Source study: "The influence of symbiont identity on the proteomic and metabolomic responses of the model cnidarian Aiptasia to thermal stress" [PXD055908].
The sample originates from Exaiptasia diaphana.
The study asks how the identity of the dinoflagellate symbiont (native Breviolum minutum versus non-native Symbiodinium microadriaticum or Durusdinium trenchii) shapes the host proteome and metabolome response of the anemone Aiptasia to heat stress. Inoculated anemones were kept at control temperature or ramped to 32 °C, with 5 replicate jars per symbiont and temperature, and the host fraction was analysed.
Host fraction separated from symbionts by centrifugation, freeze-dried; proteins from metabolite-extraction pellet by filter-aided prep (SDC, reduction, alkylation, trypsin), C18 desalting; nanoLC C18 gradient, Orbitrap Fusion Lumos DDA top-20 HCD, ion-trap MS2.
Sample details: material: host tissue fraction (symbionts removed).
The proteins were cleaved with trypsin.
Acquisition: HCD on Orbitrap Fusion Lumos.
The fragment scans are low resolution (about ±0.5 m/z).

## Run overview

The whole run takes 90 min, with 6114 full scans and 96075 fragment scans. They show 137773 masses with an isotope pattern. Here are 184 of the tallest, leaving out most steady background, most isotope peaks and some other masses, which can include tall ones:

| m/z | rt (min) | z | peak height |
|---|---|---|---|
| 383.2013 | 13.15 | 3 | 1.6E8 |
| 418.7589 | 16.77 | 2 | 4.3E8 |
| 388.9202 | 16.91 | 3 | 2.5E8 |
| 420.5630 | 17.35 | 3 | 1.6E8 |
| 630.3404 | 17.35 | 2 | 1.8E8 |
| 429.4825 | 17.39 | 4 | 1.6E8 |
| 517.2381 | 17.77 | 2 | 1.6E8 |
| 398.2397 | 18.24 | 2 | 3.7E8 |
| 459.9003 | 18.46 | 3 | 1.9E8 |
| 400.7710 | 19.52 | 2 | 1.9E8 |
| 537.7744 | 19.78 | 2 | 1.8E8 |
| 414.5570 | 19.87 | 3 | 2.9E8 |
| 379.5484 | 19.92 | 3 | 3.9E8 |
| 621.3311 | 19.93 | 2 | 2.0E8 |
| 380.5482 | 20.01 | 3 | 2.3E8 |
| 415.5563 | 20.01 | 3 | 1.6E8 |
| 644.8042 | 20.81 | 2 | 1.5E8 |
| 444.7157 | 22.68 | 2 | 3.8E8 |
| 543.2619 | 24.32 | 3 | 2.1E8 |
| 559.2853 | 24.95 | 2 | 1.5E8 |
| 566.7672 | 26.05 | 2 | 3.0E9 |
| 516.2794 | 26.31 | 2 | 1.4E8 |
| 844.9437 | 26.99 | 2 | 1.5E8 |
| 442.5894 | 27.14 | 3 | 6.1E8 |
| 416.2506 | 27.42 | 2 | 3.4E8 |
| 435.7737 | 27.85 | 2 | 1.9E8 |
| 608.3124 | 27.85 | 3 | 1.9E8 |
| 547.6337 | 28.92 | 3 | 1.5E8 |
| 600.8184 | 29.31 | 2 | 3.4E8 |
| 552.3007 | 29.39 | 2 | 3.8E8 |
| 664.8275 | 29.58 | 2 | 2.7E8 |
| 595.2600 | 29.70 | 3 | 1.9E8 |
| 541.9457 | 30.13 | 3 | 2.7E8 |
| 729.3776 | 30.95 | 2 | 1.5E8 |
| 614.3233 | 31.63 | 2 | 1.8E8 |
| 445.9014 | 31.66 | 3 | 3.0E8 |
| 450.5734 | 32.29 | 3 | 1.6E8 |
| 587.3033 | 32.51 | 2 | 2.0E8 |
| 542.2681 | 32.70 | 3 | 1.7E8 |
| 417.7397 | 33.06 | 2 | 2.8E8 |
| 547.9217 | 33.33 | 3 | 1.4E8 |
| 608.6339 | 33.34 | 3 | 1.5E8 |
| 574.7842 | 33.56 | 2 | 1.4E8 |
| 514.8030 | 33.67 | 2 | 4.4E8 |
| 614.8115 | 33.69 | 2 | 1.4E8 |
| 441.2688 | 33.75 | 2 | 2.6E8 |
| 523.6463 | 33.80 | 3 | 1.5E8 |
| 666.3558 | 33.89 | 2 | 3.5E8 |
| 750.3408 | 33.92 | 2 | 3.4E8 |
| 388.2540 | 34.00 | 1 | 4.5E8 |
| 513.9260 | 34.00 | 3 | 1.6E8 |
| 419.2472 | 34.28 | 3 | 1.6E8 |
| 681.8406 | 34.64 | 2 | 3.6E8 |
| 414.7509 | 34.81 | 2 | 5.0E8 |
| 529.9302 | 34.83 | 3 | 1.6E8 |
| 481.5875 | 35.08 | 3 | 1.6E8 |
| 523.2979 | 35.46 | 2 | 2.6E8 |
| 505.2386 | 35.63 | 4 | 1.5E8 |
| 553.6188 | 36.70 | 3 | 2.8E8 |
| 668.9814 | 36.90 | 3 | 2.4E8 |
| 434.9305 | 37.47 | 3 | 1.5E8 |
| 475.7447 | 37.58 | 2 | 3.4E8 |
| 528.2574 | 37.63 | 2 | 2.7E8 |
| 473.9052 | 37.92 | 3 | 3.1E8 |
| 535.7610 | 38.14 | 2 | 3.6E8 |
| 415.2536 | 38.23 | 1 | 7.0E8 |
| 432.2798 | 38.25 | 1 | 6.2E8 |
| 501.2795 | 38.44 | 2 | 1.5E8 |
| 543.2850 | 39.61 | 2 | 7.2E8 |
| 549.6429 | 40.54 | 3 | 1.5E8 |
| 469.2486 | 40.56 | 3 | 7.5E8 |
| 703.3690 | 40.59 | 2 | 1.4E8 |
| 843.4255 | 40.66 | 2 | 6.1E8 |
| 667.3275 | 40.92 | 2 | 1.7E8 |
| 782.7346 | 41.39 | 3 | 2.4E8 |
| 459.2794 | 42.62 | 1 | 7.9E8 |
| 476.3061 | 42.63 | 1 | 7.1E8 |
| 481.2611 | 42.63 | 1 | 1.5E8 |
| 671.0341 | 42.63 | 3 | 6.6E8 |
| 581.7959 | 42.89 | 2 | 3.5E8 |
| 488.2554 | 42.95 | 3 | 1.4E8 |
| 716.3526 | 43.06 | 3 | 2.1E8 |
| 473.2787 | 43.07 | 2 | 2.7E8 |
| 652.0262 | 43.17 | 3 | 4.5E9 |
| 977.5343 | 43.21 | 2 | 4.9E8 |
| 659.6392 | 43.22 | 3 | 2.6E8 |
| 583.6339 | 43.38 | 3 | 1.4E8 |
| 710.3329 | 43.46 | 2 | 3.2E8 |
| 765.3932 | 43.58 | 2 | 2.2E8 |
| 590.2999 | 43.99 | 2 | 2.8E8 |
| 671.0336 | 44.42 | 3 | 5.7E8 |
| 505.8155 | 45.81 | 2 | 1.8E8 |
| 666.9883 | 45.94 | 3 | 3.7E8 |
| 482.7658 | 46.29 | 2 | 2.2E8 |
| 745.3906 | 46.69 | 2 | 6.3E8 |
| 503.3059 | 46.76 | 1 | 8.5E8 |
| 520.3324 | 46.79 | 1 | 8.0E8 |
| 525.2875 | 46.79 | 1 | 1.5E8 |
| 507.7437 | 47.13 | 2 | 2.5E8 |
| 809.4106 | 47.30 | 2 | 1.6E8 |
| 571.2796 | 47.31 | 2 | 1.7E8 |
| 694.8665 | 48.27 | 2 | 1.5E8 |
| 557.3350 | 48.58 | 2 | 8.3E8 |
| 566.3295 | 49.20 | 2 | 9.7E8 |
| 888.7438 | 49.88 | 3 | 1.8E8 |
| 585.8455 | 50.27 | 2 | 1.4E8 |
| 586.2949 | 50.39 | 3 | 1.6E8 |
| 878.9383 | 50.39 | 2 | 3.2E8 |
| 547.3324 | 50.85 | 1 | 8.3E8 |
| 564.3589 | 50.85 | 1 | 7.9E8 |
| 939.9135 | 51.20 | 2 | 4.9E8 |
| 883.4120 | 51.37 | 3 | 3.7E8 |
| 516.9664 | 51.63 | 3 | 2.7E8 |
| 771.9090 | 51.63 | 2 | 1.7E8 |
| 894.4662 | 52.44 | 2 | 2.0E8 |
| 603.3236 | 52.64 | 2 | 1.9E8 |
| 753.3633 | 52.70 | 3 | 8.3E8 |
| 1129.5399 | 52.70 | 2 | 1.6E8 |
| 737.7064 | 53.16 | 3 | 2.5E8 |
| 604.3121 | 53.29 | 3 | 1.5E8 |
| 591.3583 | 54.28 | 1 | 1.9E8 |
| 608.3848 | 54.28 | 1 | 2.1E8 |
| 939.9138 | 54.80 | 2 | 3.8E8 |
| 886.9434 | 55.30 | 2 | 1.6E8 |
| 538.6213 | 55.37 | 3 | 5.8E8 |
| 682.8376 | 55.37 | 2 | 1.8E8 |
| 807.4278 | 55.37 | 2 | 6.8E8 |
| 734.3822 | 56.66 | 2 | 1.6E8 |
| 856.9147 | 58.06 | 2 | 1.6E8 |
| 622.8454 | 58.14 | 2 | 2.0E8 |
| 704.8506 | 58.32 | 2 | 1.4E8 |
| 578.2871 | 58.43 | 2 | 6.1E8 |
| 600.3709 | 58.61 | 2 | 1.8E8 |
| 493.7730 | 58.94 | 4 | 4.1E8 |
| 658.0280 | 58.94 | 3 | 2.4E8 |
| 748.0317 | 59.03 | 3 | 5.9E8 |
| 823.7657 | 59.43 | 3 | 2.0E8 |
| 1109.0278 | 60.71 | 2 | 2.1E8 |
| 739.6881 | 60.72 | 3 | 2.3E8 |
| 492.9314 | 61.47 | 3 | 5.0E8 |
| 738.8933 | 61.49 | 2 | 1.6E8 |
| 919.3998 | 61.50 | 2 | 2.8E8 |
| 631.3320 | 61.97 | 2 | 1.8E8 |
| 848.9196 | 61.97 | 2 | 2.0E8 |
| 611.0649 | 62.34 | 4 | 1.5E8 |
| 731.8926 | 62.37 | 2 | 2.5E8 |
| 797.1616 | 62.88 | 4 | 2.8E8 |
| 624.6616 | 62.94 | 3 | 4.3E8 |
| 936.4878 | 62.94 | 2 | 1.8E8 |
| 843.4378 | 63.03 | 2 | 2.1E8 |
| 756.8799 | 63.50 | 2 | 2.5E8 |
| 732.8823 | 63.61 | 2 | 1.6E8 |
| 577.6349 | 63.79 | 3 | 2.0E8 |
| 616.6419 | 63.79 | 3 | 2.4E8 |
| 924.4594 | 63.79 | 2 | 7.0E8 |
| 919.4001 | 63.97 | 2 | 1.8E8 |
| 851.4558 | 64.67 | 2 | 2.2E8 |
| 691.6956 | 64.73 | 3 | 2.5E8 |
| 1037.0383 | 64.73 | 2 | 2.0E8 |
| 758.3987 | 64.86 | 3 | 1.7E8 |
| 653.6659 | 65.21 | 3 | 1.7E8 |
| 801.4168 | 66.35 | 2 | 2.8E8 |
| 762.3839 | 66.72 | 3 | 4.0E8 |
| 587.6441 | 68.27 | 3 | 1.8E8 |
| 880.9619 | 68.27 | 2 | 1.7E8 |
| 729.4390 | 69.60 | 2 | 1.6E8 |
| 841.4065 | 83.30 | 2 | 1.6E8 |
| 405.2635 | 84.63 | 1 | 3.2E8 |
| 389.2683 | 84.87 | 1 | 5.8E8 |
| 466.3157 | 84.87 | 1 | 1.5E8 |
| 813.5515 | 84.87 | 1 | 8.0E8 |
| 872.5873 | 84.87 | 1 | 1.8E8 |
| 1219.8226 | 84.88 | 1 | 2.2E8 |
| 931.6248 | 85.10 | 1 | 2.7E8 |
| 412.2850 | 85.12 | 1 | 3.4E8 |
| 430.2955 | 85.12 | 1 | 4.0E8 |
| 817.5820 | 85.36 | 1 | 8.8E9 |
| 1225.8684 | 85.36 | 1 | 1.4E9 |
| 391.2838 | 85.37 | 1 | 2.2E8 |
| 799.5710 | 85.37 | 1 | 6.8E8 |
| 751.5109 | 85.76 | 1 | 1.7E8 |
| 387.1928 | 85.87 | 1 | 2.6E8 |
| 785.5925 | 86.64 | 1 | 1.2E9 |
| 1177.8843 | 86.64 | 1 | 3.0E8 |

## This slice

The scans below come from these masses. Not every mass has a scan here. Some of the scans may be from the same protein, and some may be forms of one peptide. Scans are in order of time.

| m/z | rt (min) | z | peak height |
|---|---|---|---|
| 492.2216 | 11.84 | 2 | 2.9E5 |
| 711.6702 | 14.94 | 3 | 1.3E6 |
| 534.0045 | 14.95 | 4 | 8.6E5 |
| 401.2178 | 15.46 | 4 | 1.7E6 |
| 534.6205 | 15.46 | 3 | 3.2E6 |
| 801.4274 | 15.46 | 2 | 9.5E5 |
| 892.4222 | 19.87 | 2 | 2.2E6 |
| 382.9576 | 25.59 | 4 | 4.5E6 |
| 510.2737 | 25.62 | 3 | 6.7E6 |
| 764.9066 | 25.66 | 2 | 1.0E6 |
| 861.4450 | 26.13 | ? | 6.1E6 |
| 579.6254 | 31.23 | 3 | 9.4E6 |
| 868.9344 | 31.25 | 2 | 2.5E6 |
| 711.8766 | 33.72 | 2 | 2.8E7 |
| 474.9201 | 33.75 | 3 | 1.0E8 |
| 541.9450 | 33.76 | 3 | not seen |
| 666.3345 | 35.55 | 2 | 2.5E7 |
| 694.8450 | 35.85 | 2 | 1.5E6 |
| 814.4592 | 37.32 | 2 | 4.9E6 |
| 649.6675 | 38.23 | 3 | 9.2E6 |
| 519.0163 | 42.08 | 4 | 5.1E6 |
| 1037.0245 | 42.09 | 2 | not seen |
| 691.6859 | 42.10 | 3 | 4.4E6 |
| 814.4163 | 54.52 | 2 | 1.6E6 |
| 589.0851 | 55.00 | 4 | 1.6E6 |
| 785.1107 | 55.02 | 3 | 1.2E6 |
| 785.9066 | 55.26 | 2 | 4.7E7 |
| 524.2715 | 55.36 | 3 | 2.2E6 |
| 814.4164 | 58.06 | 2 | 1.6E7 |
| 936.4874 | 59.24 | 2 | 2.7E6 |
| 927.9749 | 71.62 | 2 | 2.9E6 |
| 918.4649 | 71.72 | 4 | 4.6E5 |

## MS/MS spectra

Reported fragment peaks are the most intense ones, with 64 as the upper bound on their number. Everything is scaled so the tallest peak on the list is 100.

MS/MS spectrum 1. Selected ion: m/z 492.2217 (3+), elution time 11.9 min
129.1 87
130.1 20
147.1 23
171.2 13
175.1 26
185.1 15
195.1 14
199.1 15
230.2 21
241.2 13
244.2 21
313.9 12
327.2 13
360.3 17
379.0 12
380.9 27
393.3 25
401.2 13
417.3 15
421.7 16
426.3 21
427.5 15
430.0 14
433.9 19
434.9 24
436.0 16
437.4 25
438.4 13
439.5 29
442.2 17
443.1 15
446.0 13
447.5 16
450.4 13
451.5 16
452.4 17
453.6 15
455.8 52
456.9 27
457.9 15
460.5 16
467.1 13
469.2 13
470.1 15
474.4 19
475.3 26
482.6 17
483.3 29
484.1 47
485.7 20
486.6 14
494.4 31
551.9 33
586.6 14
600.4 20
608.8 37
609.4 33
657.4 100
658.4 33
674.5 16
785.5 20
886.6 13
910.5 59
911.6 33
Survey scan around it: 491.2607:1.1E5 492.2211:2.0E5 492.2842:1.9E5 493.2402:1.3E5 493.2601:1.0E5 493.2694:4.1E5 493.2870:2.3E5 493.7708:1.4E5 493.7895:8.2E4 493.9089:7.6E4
What each peak is:
175.1 y1 +R
360.3 y3 +NA
475.3 y4 +D
380.9 y6++ +RE
437.4 y7++ +L
494.4 y8++ +N
551.9 y9++ +D
608.8 y10++ +N
241.2 b2-H2O
470.1 b4-H2O
ID: EENDNLREDNAR [firm]
From: Uncharacterized protein (A0A913WWE5)

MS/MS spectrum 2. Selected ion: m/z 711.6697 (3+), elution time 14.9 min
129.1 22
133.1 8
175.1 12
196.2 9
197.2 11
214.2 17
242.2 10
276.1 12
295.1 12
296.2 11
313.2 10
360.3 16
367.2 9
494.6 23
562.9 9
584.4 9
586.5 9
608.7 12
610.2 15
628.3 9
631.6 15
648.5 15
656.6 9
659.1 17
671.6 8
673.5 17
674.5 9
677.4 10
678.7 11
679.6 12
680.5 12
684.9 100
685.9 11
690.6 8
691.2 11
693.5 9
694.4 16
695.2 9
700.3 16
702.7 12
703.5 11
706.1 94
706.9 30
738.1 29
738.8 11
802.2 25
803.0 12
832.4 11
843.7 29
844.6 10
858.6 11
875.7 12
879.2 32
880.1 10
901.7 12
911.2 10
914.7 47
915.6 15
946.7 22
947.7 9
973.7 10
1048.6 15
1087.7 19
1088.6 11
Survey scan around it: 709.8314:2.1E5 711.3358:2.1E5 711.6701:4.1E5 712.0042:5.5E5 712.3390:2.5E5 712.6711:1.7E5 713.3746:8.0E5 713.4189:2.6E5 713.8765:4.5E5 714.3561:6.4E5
Compared with scan 1, this peptide measures about 658.34 Da heavier. Recurring here: scan 1's y1, y3 and y10++.
What each peak is:
175.1 y1 +R
360.3 y3 +NA
608.7 y10++
673.5 y11++ +E
738.1 y12++ +E
802.2 y13++ +K
875.7 y14++ +M[Oxidation]
911.2 y15++ +A
946.7 y16++ +A
242.2 b2 +QL
313.2 b3 +A
367.2 b4-NH3
214.2 a2
706.1 p-H2O+++
ID: QLAAM[Oxidation]KEENDNLREDNAR [firm]
From: Uncharacterized protein (A0A913WWE5)

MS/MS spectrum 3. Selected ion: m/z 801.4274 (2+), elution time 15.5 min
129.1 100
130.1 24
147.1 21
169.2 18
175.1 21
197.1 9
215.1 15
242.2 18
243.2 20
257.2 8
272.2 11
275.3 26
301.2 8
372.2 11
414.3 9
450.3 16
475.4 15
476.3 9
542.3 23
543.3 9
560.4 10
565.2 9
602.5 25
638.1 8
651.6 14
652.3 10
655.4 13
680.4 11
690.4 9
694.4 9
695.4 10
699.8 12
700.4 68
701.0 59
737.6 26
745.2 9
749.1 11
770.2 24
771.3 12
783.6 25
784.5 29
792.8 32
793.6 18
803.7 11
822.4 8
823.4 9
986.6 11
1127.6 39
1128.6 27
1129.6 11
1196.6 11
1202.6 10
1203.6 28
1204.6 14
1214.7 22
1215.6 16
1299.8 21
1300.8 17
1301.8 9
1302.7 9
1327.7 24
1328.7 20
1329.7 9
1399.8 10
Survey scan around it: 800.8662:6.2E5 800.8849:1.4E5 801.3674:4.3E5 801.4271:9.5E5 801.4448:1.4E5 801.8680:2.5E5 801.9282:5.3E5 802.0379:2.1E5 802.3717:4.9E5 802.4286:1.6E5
What each peak is:
147.1 y1 +K
275.3 y2 +K
475.4 y4 +SL
680.4 y11++
745.2 y12++ +E
243.2 b2 +IE
372.2 b3 +E
1127.6 b9
1214.7 b10 +S
1327.7 b11 +L
129.1 y1-H2O
257.2 y2-H2O
1196.6 b10-H2O
215.1 a2
792.8 p-H2O++
1128.6 b9 iso1
1215.6 b10 iso1
1328.7 b11 iso1
ID: IEELERQNDSLKK [firm]
From: Uncharacterized protein (A0A913WWE5)

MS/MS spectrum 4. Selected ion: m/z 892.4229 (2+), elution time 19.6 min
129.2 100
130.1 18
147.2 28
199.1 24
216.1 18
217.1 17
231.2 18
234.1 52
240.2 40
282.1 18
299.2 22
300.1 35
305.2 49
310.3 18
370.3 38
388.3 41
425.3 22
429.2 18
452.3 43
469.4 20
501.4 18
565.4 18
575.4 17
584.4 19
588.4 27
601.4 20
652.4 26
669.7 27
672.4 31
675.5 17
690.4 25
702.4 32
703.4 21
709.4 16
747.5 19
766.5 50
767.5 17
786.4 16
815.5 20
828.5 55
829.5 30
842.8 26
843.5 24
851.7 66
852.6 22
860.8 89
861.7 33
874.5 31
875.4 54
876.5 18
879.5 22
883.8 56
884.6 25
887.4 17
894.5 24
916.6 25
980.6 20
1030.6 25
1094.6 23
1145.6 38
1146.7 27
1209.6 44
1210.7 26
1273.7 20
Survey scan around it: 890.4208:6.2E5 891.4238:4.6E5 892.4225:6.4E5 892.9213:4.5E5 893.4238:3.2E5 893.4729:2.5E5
What each peak is:
147.2 y1 +K
234.1 y2 +S
305.2 y3 +A
452.3 y4 +M[Oxidation]
565.4 y5 +L
652.4 y6 +S
766.5 y7 +N
879.5 y8 +I
980.6 y9 +T
1094.6 y10 +N
1209.6 y11 +D
669.7 y12++ +K
575.4 b5
690.4 b6 +D
129.2 y1-H2O
216.1 y2-H2O
199.1 b2-H2O
300.1 b3-H2O
429.2 b4-H2O
672.4 b6-H2O
786.4 b7-H2O
887.4 b8-H2O
883.8 p-H2O++
767.5 y7 iso1
1210.7 y11 iso1
ID: ESTEKDNTINSLM[Oxidation]ASK [firm]
From: Uncharacterized protein (A0A913WWE5)

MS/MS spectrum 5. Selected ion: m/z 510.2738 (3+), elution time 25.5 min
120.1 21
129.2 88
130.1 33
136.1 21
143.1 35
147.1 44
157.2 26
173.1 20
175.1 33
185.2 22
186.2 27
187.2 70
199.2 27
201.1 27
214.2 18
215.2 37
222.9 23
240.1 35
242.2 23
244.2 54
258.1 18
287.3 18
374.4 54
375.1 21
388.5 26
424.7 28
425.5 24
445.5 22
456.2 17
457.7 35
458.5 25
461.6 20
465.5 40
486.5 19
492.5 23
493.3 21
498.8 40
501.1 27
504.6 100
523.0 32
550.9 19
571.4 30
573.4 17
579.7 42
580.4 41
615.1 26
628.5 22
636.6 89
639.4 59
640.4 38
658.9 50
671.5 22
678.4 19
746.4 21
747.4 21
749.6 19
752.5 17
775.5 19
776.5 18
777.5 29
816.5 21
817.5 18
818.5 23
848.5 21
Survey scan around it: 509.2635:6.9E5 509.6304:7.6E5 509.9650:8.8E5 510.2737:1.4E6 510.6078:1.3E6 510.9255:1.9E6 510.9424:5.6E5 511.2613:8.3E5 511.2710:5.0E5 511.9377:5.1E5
What each peak is:
175.1 y1 +R
573.4 y4 +ELR
287.3 y4++
465.5 y7++ +KID
523.0 y8++ +D
579.7 y9++ +N
636.6 y10++ +L
258.1 b2 +EQ
240.1 b2-H2O
504.6 p-H2O+++
ID: EQLNDKIDELRR [good]
From: Uncharacterized protein (A0A913WWE5)

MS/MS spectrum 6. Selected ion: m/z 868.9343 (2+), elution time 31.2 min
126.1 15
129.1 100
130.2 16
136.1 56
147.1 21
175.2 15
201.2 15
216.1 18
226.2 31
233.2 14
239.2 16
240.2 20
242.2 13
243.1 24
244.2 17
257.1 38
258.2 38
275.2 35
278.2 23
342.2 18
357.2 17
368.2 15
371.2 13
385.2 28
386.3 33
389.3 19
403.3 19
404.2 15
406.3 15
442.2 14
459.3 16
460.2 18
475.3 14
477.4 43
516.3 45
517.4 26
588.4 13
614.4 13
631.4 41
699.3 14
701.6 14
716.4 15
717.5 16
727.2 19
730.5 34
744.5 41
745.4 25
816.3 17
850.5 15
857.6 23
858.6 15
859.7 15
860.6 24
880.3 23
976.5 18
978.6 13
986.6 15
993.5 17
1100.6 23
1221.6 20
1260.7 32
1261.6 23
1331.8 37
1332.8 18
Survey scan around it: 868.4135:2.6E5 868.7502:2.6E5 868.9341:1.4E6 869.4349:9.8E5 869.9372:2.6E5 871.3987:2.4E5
What each peak is:
147.1 y1 +K
275.2 y2 +Q
403.3 y3 +Q
516.3 y4 +L
631.4 y5 +D
744.5 y6 +L
857.6 y7 +I
986.6 y8 +E
1100.6 y9 +N
1260.7 y10 +C[Carbamidomethyl]
1331.8 y11 +A
730.5 y12++ +K
278.2 b2 +YN
406.3 b3 +K
477.4 b4 +A
880.3 b7 +C[Carbamidomethyl]NE
993.5 b8 +I
1221.6 b10 +LD
129.1 y1-H2O
257.1 y2-H2O
385.2 y3-H2O
386.3 y3-NH3
614.4 y5-NH3
389.3 b3-NH3
459.3 b4-H2O
460.2 b4-NH3
976.5 b8-NH3
745.4 y6 iso1
858.6 y7 iso1
1261.6 y10 iso1
1332.8 y11 iso1
ID: YNKAC[Carbamidomethyl]NEILDLQQK [firm]
From: Uncharacterized protein (A0A913WWE5)

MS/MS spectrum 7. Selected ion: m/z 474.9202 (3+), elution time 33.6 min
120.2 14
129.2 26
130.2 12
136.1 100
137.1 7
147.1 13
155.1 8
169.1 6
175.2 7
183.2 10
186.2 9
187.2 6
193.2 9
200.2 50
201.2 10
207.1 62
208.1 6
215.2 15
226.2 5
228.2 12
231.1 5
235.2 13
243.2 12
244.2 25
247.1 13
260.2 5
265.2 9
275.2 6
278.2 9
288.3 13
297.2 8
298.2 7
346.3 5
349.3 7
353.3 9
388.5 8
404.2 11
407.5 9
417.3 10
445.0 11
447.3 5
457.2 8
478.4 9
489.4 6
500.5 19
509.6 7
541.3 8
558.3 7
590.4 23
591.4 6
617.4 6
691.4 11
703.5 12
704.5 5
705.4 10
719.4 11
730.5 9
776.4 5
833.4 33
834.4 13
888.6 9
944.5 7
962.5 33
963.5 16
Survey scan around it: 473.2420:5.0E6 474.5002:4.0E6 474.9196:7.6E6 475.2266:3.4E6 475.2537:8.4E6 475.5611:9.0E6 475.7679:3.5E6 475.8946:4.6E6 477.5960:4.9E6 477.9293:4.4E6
What each peak is:
147.1 y1 +K
388.5 y3 +LK
590.4 y5 +DS
703.5 y6 +L
278.2 y7+++ +Q
888.6 y8 +G
445.0 y8++
833.4 b7
417.3 b7++
457.2 y4-H2O
265.2 a2
136.1 immonium Y
591.4 y5 iso1
704.5 y6 iso1
834.4 b7 iso1
ID: EYIEGQLDSLKK [firm]
From: Uncharacterized protein (A0A913WWE5)

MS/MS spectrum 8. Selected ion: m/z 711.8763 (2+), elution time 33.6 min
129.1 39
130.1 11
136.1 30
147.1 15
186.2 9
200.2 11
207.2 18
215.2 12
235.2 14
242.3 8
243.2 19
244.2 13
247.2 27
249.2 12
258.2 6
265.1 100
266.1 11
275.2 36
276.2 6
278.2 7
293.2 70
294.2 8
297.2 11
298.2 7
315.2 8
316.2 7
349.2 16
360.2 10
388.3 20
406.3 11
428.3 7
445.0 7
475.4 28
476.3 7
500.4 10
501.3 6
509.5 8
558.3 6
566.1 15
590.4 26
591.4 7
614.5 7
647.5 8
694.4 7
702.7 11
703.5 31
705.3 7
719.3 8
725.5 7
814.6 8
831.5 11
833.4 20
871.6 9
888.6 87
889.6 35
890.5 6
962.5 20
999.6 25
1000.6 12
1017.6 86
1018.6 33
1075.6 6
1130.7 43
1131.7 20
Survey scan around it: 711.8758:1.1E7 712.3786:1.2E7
Same neutral mass as scan 7, at another charge and at about the same time. The peaks in common include scan 7's b7, y1, y5, y6, y8 and y8++.
What each peak is:
147.1 y1 +K
275.2 y2 +K
475.4 y4 +SL
590.4 y5 +D
703.5 y6 +L
831.5 y7 +Q
888.6 y8 +G
445.0 y8++
1017.6 y9 +E
509.5 y9++
1130.7 y10 +I
566.1 y10++
647.5 y11++ +Y
293.2 b2 +EY
406.3 b3 +I
833.4 b7
129.1 y1-H2O
258.2 y2-NH3
814.6 y7-NH3
871.6 y8-NH3
999.6 y9-H2O
500.4 y9-H2O++
265.1 a2
388.3 b3-H2O or y3
702.7 p-H2O++
136.1 immonium Y
476.3 y4 iso1
591.4 y5 iso1
889.6 y8 iso1
1018.6 y9 iso1
1131.7 y10 iso1
ID: EYIEGQLDSLKK [firm]
From: Uncharacterized protein (A0A913WWE5)

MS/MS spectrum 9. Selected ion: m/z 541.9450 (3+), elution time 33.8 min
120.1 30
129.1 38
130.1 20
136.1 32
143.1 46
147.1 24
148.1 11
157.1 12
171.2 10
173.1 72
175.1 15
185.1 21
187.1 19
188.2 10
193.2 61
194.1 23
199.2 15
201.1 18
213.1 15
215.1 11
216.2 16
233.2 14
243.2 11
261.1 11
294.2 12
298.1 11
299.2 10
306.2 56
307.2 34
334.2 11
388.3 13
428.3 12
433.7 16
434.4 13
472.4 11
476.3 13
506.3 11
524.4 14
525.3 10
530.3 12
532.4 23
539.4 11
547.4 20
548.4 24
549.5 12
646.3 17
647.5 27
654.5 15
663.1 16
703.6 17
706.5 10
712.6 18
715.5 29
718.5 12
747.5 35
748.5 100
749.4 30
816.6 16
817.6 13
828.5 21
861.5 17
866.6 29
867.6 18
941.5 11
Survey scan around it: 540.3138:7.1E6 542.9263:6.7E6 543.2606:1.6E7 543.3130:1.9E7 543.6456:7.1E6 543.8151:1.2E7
What each peak is:
147.1 y1 +K
388.3 y3 +KI
715.5 y6 +AQQ
816.6 y7 +T
712.6 y12++
201.1 b2 +SL
129.1 y1-H2O
243.2 y2-NH3
173.1 a2
136.1 immonium Y
ID: SLEADYETAQQKIK [good]
From: Uncharacterized protein (A0A913WWE5)

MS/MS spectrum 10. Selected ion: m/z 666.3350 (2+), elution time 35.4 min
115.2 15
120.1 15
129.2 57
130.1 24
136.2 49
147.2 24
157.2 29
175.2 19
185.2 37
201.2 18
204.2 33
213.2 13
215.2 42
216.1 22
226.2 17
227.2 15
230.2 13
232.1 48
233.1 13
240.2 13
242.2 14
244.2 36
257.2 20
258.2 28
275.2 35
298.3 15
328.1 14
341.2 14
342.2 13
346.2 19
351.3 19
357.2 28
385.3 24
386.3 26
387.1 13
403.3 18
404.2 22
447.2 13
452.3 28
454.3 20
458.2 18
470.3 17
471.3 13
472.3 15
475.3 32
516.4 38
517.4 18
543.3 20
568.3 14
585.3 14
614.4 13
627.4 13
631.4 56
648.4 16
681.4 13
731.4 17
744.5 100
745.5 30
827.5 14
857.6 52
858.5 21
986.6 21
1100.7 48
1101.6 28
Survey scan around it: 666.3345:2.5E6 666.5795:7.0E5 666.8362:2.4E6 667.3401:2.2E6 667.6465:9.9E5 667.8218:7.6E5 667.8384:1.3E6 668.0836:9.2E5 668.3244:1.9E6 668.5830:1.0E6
Compared with scan 6, the neutral mass is about 405.20 Da lighter. Recurring here: scan 6's y2, y3, y4, y5, y6, y7, y8 and y9. Shifted by that mass: that scan's b7 to 475.3 (b4 here).
What each peak is:
147.2 y1 +K
275.2 y2 +Q
403.3 y3 +Q
516.4 y4 +L
631.4 y5 +D
744.5 y6 +L
857.6 y7 +I
986.6 y8 +E
1100.7 y9 +N
232.1 b2 +AC[Carbamidomethyl]
346.2 b3 +N
475.3 b4 +E
129.2 y1-H2O
257.2 y2-H2O
258.2 y2-NH3
385.3 y3-H2O
386.3 y3-NH3
328.1 b3-H2O
458.2 b4-NH3
204.2 a2
447.2 a4
745.5 y6 iso1
858.5 y7 iso1
1101.6 y9 iso1
ID: AC[Carbamidomethyl]NEILDLQQK [firm]
From: Uncharacterized protein (A0A913WWE5)

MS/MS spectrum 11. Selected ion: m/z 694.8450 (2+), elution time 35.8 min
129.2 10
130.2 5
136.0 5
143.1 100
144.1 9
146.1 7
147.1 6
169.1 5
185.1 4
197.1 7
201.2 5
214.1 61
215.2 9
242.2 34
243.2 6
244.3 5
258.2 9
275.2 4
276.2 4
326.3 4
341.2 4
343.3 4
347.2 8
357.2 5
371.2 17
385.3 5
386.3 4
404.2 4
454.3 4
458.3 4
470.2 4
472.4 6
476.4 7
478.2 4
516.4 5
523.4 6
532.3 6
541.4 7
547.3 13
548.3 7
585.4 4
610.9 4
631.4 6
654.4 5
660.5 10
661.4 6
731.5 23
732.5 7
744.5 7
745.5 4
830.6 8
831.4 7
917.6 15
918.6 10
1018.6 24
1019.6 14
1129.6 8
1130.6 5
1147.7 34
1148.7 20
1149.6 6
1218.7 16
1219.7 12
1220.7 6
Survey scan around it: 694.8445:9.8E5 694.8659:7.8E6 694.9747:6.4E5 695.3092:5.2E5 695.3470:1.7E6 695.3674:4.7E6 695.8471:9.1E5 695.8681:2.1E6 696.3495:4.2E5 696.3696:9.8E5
What each peak is:
275.2 y2 +QK
516.4 y4 +LQ
631.4 y5 +D
744.5 y6 +L
532.3 b4
258.2 y2-NH3
129.2 b1 or y1-H2O
745.5 y6 iso1
ID: [Carbamidomethyl]-AC[Carbamidomethyl]NEILDLQQK [speculative]; alternatively AC[Carbamidomethyl]NE[Carbamidomethyl]ILDLQQK [speculative]
From: Uncharacterized protein (A0A913WWE5), if the peptide is right

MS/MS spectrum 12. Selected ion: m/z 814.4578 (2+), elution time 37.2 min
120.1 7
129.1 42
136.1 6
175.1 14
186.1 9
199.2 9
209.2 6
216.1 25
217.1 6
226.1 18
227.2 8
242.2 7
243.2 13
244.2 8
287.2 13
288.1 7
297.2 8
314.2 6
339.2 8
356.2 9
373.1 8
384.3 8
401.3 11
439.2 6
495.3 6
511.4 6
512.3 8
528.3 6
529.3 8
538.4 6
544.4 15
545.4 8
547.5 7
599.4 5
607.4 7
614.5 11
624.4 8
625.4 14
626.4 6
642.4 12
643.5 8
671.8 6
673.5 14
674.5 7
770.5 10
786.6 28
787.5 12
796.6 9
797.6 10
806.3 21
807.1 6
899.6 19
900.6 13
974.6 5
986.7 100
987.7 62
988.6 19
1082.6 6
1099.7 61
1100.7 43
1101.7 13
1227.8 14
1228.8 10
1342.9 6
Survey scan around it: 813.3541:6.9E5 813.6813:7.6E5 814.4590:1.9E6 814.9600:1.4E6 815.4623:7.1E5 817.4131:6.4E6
What each peak is:
175.1 y1 +R
544.4 y4 +QQI
673.5 y5 +E
786.6 y6 +L
899.6 y7 +I
986.7 y8 +S
1099.7 y9 +I
1227.8 y10 +K
216.1 b2 +TN
287.2 b3 +A
401.3 b4 +N
529.3 b5 +K
642.4 b6 +I
1082.6 y9-NH3
199.2 b2-NH3
384.3 b4-NH3
511.4 b5-H2O
512.3 b5-NH3
624.4 b6-H2O
625.4 b6-NH3
614.5 y10++ or a6
806.3 p-NH3++
626.4 b6-NH3 iso1
674.5 y5 iso1
787.5 y6 iso1
900.6 y7 iso1
987.7 y8 iso1
1100.7 y9 iso1
1228.8 y10 iso1
ID: TNANKISILEQQIR [firm]
From: Uncharacterized protein (A0A913WWE5)

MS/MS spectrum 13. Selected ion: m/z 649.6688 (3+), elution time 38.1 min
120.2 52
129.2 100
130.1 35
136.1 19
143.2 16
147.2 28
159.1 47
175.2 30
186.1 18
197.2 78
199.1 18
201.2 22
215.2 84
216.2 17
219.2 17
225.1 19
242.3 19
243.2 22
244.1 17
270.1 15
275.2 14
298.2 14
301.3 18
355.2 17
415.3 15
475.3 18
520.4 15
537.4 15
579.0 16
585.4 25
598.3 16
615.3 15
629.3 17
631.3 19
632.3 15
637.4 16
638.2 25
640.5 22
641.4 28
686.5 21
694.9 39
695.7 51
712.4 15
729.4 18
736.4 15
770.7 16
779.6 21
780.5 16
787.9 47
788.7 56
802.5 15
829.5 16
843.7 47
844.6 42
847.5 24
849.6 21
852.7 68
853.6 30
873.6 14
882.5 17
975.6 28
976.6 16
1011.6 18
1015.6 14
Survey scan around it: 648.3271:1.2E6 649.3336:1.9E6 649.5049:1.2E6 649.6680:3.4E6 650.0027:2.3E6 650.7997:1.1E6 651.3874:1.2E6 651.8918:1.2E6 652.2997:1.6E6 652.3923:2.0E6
What each peak is:
147.2 y1 +K
275.2 y2 +K
475.3 y4 +SL
847.5 y7 +ENE
975.6 y8 +K
637.4 y11++ +NAL
694.9 y12++ +D
787.9 y13++ +W
852.7 y14++ +E
243.2 b2 +EI
736.4 b12++
129.2 y1-H2O
829.5 y7-H2O
225.1 b2-H2O
215.2 a2
159.1 immonium W
976.6 y8 iso1
ID: EIEWDNALKENESLKK via the M+1 peak [firm]
From: Uncharacterized protein (A0A913WWE5)

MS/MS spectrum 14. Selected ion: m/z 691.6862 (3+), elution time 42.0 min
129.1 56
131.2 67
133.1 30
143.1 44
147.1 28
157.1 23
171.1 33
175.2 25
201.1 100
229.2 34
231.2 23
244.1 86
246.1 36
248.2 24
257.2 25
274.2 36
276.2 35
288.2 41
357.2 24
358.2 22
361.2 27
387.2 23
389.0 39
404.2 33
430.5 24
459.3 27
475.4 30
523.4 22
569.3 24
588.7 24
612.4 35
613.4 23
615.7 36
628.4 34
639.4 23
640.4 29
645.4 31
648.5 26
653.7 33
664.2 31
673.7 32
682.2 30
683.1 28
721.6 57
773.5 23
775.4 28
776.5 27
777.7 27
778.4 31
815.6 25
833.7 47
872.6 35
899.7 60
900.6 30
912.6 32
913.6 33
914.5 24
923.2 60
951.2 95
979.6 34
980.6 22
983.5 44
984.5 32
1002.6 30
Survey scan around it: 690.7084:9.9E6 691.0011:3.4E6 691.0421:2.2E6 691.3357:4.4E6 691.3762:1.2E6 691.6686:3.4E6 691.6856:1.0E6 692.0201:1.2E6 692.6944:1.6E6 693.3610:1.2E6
What each peak is:
175.2 y1 +R
288.2 y2 +L
645.4 y5 +IDE
773.5 y6 +K
387.2 y6++
1002.6 y8 +ND
815.6 y13++
872.6 y14++ +N
923.2 y15++ +T
615.7 y15+++
979.6 y16++ +I
653.7 y16+++
229.2 b2 +DI
157.1 y1-H2O
201.1 a2
ID: DITNEKEQLNDKIDELR [firm]
From: Uncharacterized protein (A0A913WWE5)

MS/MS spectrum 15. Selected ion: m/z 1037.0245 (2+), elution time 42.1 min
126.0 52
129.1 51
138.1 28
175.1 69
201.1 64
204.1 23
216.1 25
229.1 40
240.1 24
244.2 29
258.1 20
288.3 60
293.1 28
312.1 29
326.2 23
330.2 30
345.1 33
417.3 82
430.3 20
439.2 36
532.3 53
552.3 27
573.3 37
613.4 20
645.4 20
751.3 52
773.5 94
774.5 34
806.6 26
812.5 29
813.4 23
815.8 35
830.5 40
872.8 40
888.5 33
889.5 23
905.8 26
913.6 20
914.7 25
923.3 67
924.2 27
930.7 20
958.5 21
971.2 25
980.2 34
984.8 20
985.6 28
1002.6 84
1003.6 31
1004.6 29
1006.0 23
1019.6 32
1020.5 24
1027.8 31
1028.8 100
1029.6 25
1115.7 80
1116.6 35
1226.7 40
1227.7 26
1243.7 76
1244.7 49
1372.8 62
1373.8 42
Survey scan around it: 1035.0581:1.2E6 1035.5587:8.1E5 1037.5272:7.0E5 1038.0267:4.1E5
The same neutral mass as scan 14, at another charge and at about the same time. The peaks in common include scan 14's y1, y2, y5, y6, y8, y13++, y14++ and y15++.
What each peak is:
175.1 y1 +R
288.3 y2 +L
417.3 y3 +E
532.3 y4 +D
645.4 y5 +I
773.5 y6 +K
888.5 y7 +D
1002.6 y8 +N
1115.7 y9 +L
1243.7 y10 +Q
1372.8 y11 +E
751.3 y12++ +K
815.8 y13++ +E
872.8 y14++ +N
923.3 y15++ +T
229.1 b2 +DI
330.2 b3 +T
573.3 b5 +NE
830.5 b7 +KE
958.5 b8 +Q
985.6 y8-NH3
613.4 y10-H2O++
806.6 y13-H2O++
312.1 b3-H2O
812.5 b7-H2O
201.1 a2
1027.8 p-H2O++
774.5 y6 iso1
889.5 y7 iso1
1003.6 y8 iso1
1116.6 y9 iso1
1244.7 y10 iso1
1373.8 y11 iso1
ID: DITNEKEQLNDKIDELR [firm]
From: Uncharacterized protein (A0A913WWE5)

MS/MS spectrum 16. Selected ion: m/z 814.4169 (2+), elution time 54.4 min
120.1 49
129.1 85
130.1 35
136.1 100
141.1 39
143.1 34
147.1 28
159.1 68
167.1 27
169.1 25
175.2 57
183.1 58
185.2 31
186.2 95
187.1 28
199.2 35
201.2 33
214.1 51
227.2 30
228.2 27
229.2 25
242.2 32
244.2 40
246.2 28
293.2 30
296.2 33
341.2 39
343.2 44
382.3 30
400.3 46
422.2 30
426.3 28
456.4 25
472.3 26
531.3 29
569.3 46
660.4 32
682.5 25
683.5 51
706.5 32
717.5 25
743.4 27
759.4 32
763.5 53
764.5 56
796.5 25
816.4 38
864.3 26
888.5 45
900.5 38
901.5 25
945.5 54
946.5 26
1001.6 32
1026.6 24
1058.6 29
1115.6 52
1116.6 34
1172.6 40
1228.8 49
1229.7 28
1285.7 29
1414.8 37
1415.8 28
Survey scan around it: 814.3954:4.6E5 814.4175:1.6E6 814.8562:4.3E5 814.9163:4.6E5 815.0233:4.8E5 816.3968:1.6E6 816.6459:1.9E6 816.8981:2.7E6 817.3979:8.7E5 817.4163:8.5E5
What each peak is:
175.2 y1 +R
531.3 y4 +NLE
717.5 y5 +E[Carbamidomethyl]
816.4 y6 +V
945.5 y7 +E
1058.6 y8 +L
1172.6 y9 +N
1285.7 y10 +L
1414.8 y11 +E
214.1 b2 +NV
343.2 b3 +E
456.4 b4 +L
683.5 b6 +NL
186.2 a2
946.5 y7 iso1
1415.8 y11 iso1
ID: NVELNLEVE[Carbamidomethyl]NLER [speculative]; alternatively NVELNLE[Carbamidomethyl]VENLER [speculative]; alternatively NVE[Carbamidomethyl]LNLEVENLER [speculative]
From: Uncharacterized protein (A0A913WWE5), if the peptide is right

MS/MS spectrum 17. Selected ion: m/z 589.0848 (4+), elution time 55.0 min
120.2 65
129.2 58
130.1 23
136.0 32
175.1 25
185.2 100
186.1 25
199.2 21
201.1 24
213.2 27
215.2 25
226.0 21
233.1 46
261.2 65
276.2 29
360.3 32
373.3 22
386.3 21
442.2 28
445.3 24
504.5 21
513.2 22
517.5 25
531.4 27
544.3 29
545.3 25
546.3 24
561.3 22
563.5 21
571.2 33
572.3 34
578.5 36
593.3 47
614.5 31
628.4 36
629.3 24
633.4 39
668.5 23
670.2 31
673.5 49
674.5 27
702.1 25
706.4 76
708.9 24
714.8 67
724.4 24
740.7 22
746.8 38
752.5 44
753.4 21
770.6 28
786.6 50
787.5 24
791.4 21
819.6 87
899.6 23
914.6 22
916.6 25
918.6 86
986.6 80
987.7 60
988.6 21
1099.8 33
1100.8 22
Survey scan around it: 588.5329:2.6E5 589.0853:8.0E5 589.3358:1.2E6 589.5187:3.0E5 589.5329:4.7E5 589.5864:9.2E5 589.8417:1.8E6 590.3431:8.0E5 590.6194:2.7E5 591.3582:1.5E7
Relative to scan 12, the neutral mass is about 725.41 Da heavier. The peaks in common include scan 12's y1, y4, y5, y6, y7, y8 and y9.
What each peak is:
175.1 y1 +R
544.3 y4 +QQI
673.5 y5 +E
786.6 y6 +L
899.6 y7 +I
986.6 y8 +S
1099.8 y9 +I
614.5 y10++ +K
633.4 y16+++
714.8 y18+++ +ED
752.5 y19+++ +L
213.2 b2 +VL
561.3 b15+++
185.2 a2
674.5 y5 iso1
787.5 y6 iso1
987.7 y8 iso1
1100.8 y9 iso1
ID: VLEDLRTNANKISILEQQIR [firm]
From: Uncharacterized protein (A0A913WWE5)

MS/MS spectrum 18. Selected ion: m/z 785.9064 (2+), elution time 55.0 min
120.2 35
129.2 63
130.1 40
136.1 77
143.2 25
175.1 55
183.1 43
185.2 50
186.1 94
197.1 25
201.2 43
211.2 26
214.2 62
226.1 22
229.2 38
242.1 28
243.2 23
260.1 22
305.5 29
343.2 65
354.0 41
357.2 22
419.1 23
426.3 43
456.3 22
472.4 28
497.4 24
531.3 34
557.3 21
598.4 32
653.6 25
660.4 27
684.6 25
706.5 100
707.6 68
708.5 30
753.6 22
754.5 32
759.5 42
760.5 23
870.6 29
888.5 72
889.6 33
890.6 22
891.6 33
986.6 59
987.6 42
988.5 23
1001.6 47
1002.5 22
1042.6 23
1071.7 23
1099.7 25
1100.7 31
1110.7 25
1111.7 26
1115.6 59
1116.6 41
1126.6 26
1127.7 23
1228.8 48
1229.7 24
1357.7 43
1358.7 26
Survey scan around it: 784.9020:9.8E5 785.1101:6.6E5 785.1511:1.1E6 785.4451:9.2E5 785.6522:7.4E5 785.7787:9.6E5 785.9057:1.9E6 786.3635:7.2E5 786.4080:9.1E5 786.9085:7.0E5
What each peak is:
175.1 y1 +R
531.3 y4 +NLE
660.4 y5 +E
759.5 y6 +V
888.5 y7 +E
1001.6 y8 +L
1115.6 y9 +N
1228.8 y10 +L
1357.7 y11 +E
214.2 b2 +NV
343.2 b3 +E
456.3 b4 +L
870.6 y7-H2O
197.1 b2-NH3
186.1 a2
1126.6 a10
760.5 y6 iso1
889.6 y7 iso1
1002.5 y8 iso1
1116.6 y9 iso1
1229.7 y10 iso1
1358.7 y11 iso1
ID: NVELNLEVENLER [firm]
From: Uncharacterized protein (A0A913WWE5)

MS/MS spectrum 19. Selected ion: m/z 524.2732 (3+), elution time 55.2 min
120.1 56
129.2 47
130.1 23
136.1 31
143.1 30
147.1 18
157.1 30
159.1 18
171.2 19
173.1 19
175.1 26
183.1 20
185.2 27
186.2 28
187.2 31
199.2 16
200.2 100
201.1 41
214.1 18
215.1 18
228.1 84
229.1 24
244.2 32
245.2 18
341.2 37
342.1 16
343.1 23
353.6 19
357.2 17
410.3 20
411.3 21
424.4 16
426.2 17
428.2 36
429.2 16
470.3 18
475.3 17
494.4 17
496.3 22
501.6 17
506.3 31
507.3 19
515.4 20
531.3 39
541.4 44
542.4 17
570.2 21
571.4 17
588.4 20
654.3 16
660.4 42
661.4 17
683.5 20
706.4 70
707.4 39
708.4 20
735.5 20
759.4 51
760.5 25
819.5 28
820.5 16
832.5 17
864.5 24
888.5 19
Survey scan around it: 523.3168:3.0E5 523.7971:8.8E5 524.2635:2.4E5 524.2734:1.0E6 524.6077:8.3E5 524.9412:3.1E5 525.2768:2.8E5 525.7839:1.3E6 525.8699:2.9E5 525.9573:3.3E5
The same neutral mass as scan 18, in a different charge state and at about the same time. Shared peaks include that scan's b2, b3, y1, y4, y5, y6 and y7.
What each peak is:
175.1 y1 +R
531.3 y4 +NLE
660.4 y5 +E
759.4 y6 +V
888.5 y7 +E
501.6 y8++ +L
214.1 b2 +NV
343.1 b3 +E
570.2 b5 +LN
683.5 b6 +L
157.1 y1-H2O
186.2 a2
661.4 y5 iso1
760.5 y6 iso1
ID: NVELNLEVENLER [firm]
From: Uncharacterized protein (A0A913WWE5)

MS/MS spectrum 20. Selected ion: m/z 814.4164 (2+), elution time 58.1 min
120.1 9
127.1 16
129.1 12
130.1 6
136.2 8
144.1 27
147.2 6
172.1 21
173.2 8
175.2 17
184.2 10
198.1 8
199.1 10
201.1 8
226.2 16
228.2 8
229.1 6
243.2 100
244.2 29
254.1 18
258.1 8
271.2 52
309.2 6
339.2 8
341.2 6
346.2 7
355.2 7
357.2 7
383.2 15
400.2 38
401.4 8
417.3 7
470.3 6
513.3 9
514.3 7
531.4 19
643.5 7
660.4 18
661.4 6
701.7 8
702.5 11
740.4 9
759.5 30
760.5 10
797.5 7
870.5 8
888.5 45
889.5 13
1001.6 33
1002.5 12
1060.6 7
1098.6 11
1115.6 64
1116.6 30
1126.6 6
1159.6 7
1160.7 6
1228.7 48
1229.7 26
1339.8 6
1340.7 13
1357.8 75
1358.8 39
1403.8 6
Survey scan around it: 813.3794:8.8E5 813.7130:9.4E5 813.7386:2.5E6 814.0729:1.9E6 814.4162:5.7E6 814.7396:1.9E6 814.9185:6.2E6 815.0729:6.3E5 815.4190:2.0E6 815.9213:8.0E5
Against scan 18, the neutral mass is about 57.02 Da heavier. Recurring here: scan 18's y4, y5, y6, y7, y8, y9, y10 and y11. Shifted by that mass: scan 18's b2 to 271.2, b3 to 400.2, b4 to 513.3.
What each peak is:
175.2 y1 +R
417.3 y3 +LE
531.4 y4 +N
660.4 y5 +E
759.5 y6 +V
888.5 y7 +E
1001.6 y8 +L
1115.6 y9 +N
1228.7 y10 +L
1357.8 y11 +E
172.1 b1 +[Carbamidomethyl]-N
271.2 b2 +V
400.2 b3 +E
513.3 b4 +L
740.4 b6 +NL
643.5 y5-NH3
870.5 y7-H2O
1098.6 y9-NH3
1339.8 y11-H2O
1340.7 y11-NH3
254.1 b2-NH3
383.2 b3-NH3
144.1 a1
243.2 a2
401.4 b3 iso1
661.4 y5 iso1
760.5 y6 iso1
889.5 y7 iso1
1002.5 y8 iso1
1116.6 y9 iso1
1229.7 y10 iso1
1358.8 y11 iso1
ID: [Carbamidomethyl]-NVELNLEVENLER [good]
From: Uncharacterized protein (A0A913WWE5)

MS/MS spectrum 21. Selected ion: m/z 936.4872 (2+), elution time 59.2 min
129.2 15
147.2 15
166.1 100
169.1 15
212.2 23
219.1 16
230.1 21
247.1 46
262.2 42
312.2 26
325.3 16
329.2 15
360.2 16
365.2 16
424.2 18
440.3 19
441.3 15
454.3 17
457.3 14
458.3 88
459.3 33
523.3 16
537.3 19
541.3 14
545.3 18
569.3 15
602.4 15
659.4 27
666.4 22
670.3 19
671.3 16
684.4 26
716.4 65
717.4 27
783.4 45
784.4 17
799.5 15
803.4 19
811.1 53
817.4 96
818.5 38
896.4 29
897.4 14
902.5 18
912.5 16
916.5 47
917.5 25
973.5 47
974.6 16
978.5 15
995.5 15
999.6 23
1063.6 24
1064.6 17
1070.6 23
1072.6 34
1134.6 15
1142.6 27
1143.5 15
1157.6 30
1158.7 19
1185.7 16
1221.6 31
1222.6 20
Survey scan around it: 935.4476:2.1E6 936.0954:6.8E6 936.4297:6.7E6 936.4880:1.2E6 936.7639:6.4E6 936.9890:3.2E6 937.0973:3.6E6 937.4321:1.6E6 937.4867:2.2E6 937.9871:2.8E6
What each peak is:
147.2 y1 +K
262.2 y2 +D
803.4 y7
902.5 y8 +V
973.5 y9 +A
1072.6 y10 +V
1185.7 y11 +L
329.2 b3 +QSL
457.3 b4 +Q
129.2 y1-H2O
312.2 b3-NH3
440.3 b4-NH3
541.3 b5-NH3
670.3 b6-NH3
783.4 b7-NH3
659.4 a6
784.4 b7-NH3 iso1
974.6 y9 iso1
ID: QSLQTELVAVNNELADK [firm]
From: Uncharacterized protein (A0A913WWE5)

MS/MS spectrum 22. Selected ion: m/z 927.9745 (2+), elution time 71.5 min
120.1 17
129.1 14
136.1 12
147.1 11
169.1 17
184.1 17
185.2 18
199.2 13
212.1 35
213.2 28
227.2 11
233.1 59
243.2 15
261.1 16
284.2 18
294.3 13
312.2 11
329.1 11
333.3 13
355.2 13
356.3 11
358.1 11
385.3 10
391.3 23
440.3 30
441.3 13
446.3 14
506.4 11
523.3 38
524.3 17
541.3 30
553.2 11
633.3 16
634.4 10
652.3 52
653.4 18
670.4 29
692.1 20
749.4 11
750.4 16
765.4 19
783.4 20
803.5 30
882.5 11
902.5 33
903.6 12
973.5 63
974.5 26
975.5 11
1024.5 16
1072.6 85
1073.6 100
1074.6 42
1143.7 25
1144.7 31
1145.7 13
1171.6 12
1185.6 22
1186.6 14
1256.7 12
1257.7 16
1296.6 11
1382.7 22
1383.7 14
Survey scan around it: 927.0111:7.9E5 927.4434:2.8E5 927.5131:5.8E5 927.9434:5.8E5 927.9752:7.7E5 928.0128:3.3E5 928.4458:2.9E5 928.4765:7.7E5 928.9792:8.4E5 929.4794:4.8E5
Relative to scan 21, this peptide measures about 17.03 Da lighter. Recurring here: scan 21's y1, y7, y8, y9, y10 and y11. Moved by the same mass: that scan's b3 to 312.2, b4 to 440.3.
What each peak is:
147.1 y1 +K
333.3 y3 +AD
446.3 y4 +L
803.5 y7 +NNE
902.5 y8 +V
973.5 y9 +A
1072.6 y10 +V
1185.6 y11 +L
199.2 b2 +[Gln->pyro-Glu]-QS
312.2 b3 +L
440.3 b4 +Q
541.3 b5 +T
670.4 b6 +E
783.4 b7 +L
882.5 b8 +V
129.1 y1-H2O
294.3 b3-H2O
523.3 b5-H2O
652.3 b6-H2O
765.4 b7-H2O
284.2 a3
903.6 y8 iso1
974.5 y9 iso1
1186.6 y11 iso1
ID: [Gln->pyro-Glu]-QSLQTELVAVNNELADK [firm]
From: Uncharacterized protein (A0A913WWE5)

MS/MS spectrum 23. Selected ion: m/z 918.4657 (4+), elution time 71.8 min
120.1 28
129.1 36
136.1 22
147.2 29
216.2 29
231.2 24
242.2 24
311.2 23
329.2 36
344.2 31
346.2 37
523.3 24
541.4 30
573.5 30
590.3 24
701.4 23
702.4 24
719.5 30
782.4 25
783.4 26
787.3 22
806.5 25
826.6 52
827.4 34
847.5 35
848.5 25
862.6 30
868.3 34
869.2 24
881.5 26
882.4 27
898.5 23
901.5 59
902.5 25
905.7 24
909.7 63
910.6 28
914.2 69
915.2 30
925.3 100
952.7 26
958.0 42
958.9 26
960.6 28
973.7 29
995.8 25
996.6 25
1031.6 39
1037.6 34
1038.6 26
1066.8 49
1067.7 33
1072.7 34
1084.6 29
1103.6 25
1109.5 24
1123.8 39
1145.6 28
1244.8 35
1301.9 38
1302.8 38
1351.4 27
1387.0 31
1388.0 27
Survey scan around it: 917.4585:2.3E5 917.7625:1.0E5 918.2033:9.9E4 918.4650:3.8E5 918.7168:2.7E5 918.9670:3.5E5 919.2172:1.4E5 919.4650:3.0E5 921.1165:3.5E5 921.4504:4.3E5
What each peak is:
147.2 y1 +K
590.3 y5
719.5 y6 +E
847.5 y7 +K
960.6 y8 +L
1031.6 y9 +A
1145.6 y10 +N
909.7 y15++
973.7 y16++ +K
1066.8 y18++ +AD
1244.8 y21++ +NEL
1301.9 y22++ +N
868.3 y22+++
1351.4 y23++ +V
901.5 y23+++
1387.0 y24++ +A
958.0 y25+++ +V
995.8 y26+++ +L
216.2 b2 +QS
329.2 b3 +L
129.1 y1-H2O
242.2 y2-H2O
701.4 y6-H2O
702.4 y6-NH3
311.2 b3-H2O
782.4 b7-H2O
783.4 b7-NH3
881.5 b8-H2O
882.4 b8-NH3
914.2 p-H2O++++
848.5 y7 iso1
ID: QSLQTELVAVNNELADKEIEWDNALKENESLK [firm]
From: Uncharacterized protein (A0A913WWE5)

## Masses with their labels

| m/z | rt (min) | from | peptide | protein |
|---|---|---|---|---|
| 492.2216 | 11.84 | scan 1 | EENDNLREDNAR | Uncharacterized protein (A0A913WWE5) |
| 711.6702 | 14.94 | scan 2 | QLAAM[Oxidation]KEENDNLREDNAR | Uncharacterized protein (A0A913WWE5) |
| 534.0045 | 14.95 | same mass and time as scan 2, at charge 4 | QLAAM[Oxidation]KEENDNLREDNAR | Uncharacterized protein (A0A913WWE5) |
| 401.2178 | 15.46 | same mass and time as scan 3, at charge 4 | IEELERQNDSLKK | Uncharacterized protein (A0A913WWE5) |
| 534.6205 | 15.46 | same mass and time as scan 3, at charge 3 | IEELERQNDSLKK | Uncharacterized protein (A0A913WWE5) |
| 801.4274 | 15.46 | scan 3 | IEELERQNDSLKK | Uncharacterized protein (A0A913WWE5) |
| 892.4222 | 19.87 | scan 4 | ESTEKDNTINSLM[Oxidation]ASK | Uncharacterized protein (A0A913WWE5) |
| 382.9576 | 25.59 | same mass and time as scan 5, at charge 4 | EQLNDKIDELRR | Uncharacterized protein (A0A913WWE5) |
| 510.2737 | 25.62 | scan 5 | EQLNDKIDELRR | Uncharacterized protein (A0A913WWE5) |
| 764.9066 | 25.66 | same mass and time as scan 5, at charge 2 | EQLNDKIDELRR | Uncharacterized protein (A0A913WWE5) |
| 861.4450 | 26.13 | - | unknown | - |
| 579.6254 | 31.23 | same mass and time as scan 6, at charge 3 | YNKAC[Carbamidomethyl]NEILDLQQK | Uncharacterized protein (A0A913WWE5) |
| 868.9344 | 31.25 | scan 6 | YNKAC[Carbamidomethyl]NEILDLQQK | Uncharacterized protein (A0A913WWE5) |
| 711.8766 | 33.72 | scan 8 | EYIEGQLDSLKK | Uncharacterized protein (A0A913WWE5) |
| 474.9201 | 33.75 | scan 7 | EYIEGQLDSLKK | Uncharacterized protein (A0A913WWE5) |
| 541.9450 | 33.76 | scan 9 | SLEADYETAQQKIK | Uncharacterized protein (A0A913WWE5) |
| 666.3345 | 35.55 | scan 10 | AC[Carbamidomethyl]NEILDLQQK | Uncharacterized protein (A0A913WWE5) |
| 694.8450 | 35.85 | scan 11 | [Carbamidomethyl]-AC[Carbamidomethyl]NEILDLQQK (only a guess) | Uncharacterized protein (A0A913WWE5), if the peptide is right |
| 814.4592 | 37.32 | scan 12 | TNANKISILEQQIR | Uncharacterized protein (A0A913WWE5) |
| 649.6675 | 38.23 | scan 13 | EIEWDNALKENESLKK via the M+1 peak | Uncharacterized protein (A0A913WWE5) |
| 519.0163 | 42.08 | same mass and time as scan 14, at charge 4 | DITNEKEQLNDKIDELR | Uncharacterized protein (A0A913WWE5) |
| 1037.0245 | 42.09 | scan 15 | DITNEKEQLNDKIDELR | Uncharacterized protein (A0A913WWE5) |
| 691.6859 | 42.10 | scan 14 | DITNEKEQLNDKIDELR | Uncharacterized protein (A0A913WWE5) |
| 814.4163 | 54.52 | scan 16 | NVELNLEVE[Carbamidomethyl]NLER (only a guess) | Uncharacterized protein (A0A913WWE5), if the peptide is right |
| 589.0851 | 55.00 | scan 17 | VLEDLRTNANKISILEQQIR | Uncharacterized protein (A0A913WWE5) |
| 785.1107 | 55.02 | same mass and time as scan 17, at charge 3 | VLEDLRTNANKISILEQQIR | Uncharacterized protein (A0A913WWE5) |
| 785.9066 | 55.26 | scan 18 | NVELNLEVENLER | Uncharacterized protein (A0A913WWE5) |
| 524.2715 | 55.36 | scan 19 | NVELNLEVENLER | Uncharacterized protein (A0A913WWE5) |
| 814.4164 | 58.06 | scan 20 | [Carbamidomethyl]-NVELNLEVENLER | Uncharacterized protein (A0A913WWE5) |
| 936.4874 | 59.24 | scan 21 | QSLQTELVAVNNELADK | Uncharacterized protein (A0A913WWE5) |
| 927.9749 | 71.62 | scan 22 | [Gln->pyro-Glu]-QSLQTELVAVNNELADK | Uncharacterized protein (A0A913WWE5) |
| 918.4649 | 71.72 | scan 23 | QSLQTELVAVNNELADKEIEWDNALKENESLK | Uncharacterized protein (A0A913WWE5) |

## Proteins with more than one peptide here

- Scans 1, 2, 3, 4, 5, 6, 7, 8, 9, 10, 12, 13, 14, 15, 17, 18, 19, 20, 21, 22 and 23: 16 peptides of Uncharacterized protein (A0A913WWE5). These scans cover residues 1298-1330, 1339-1411, 1440-1477, 1521-1533 and 1537-1550 of its 2825 residues. Scans 11 and 16 may belong here too.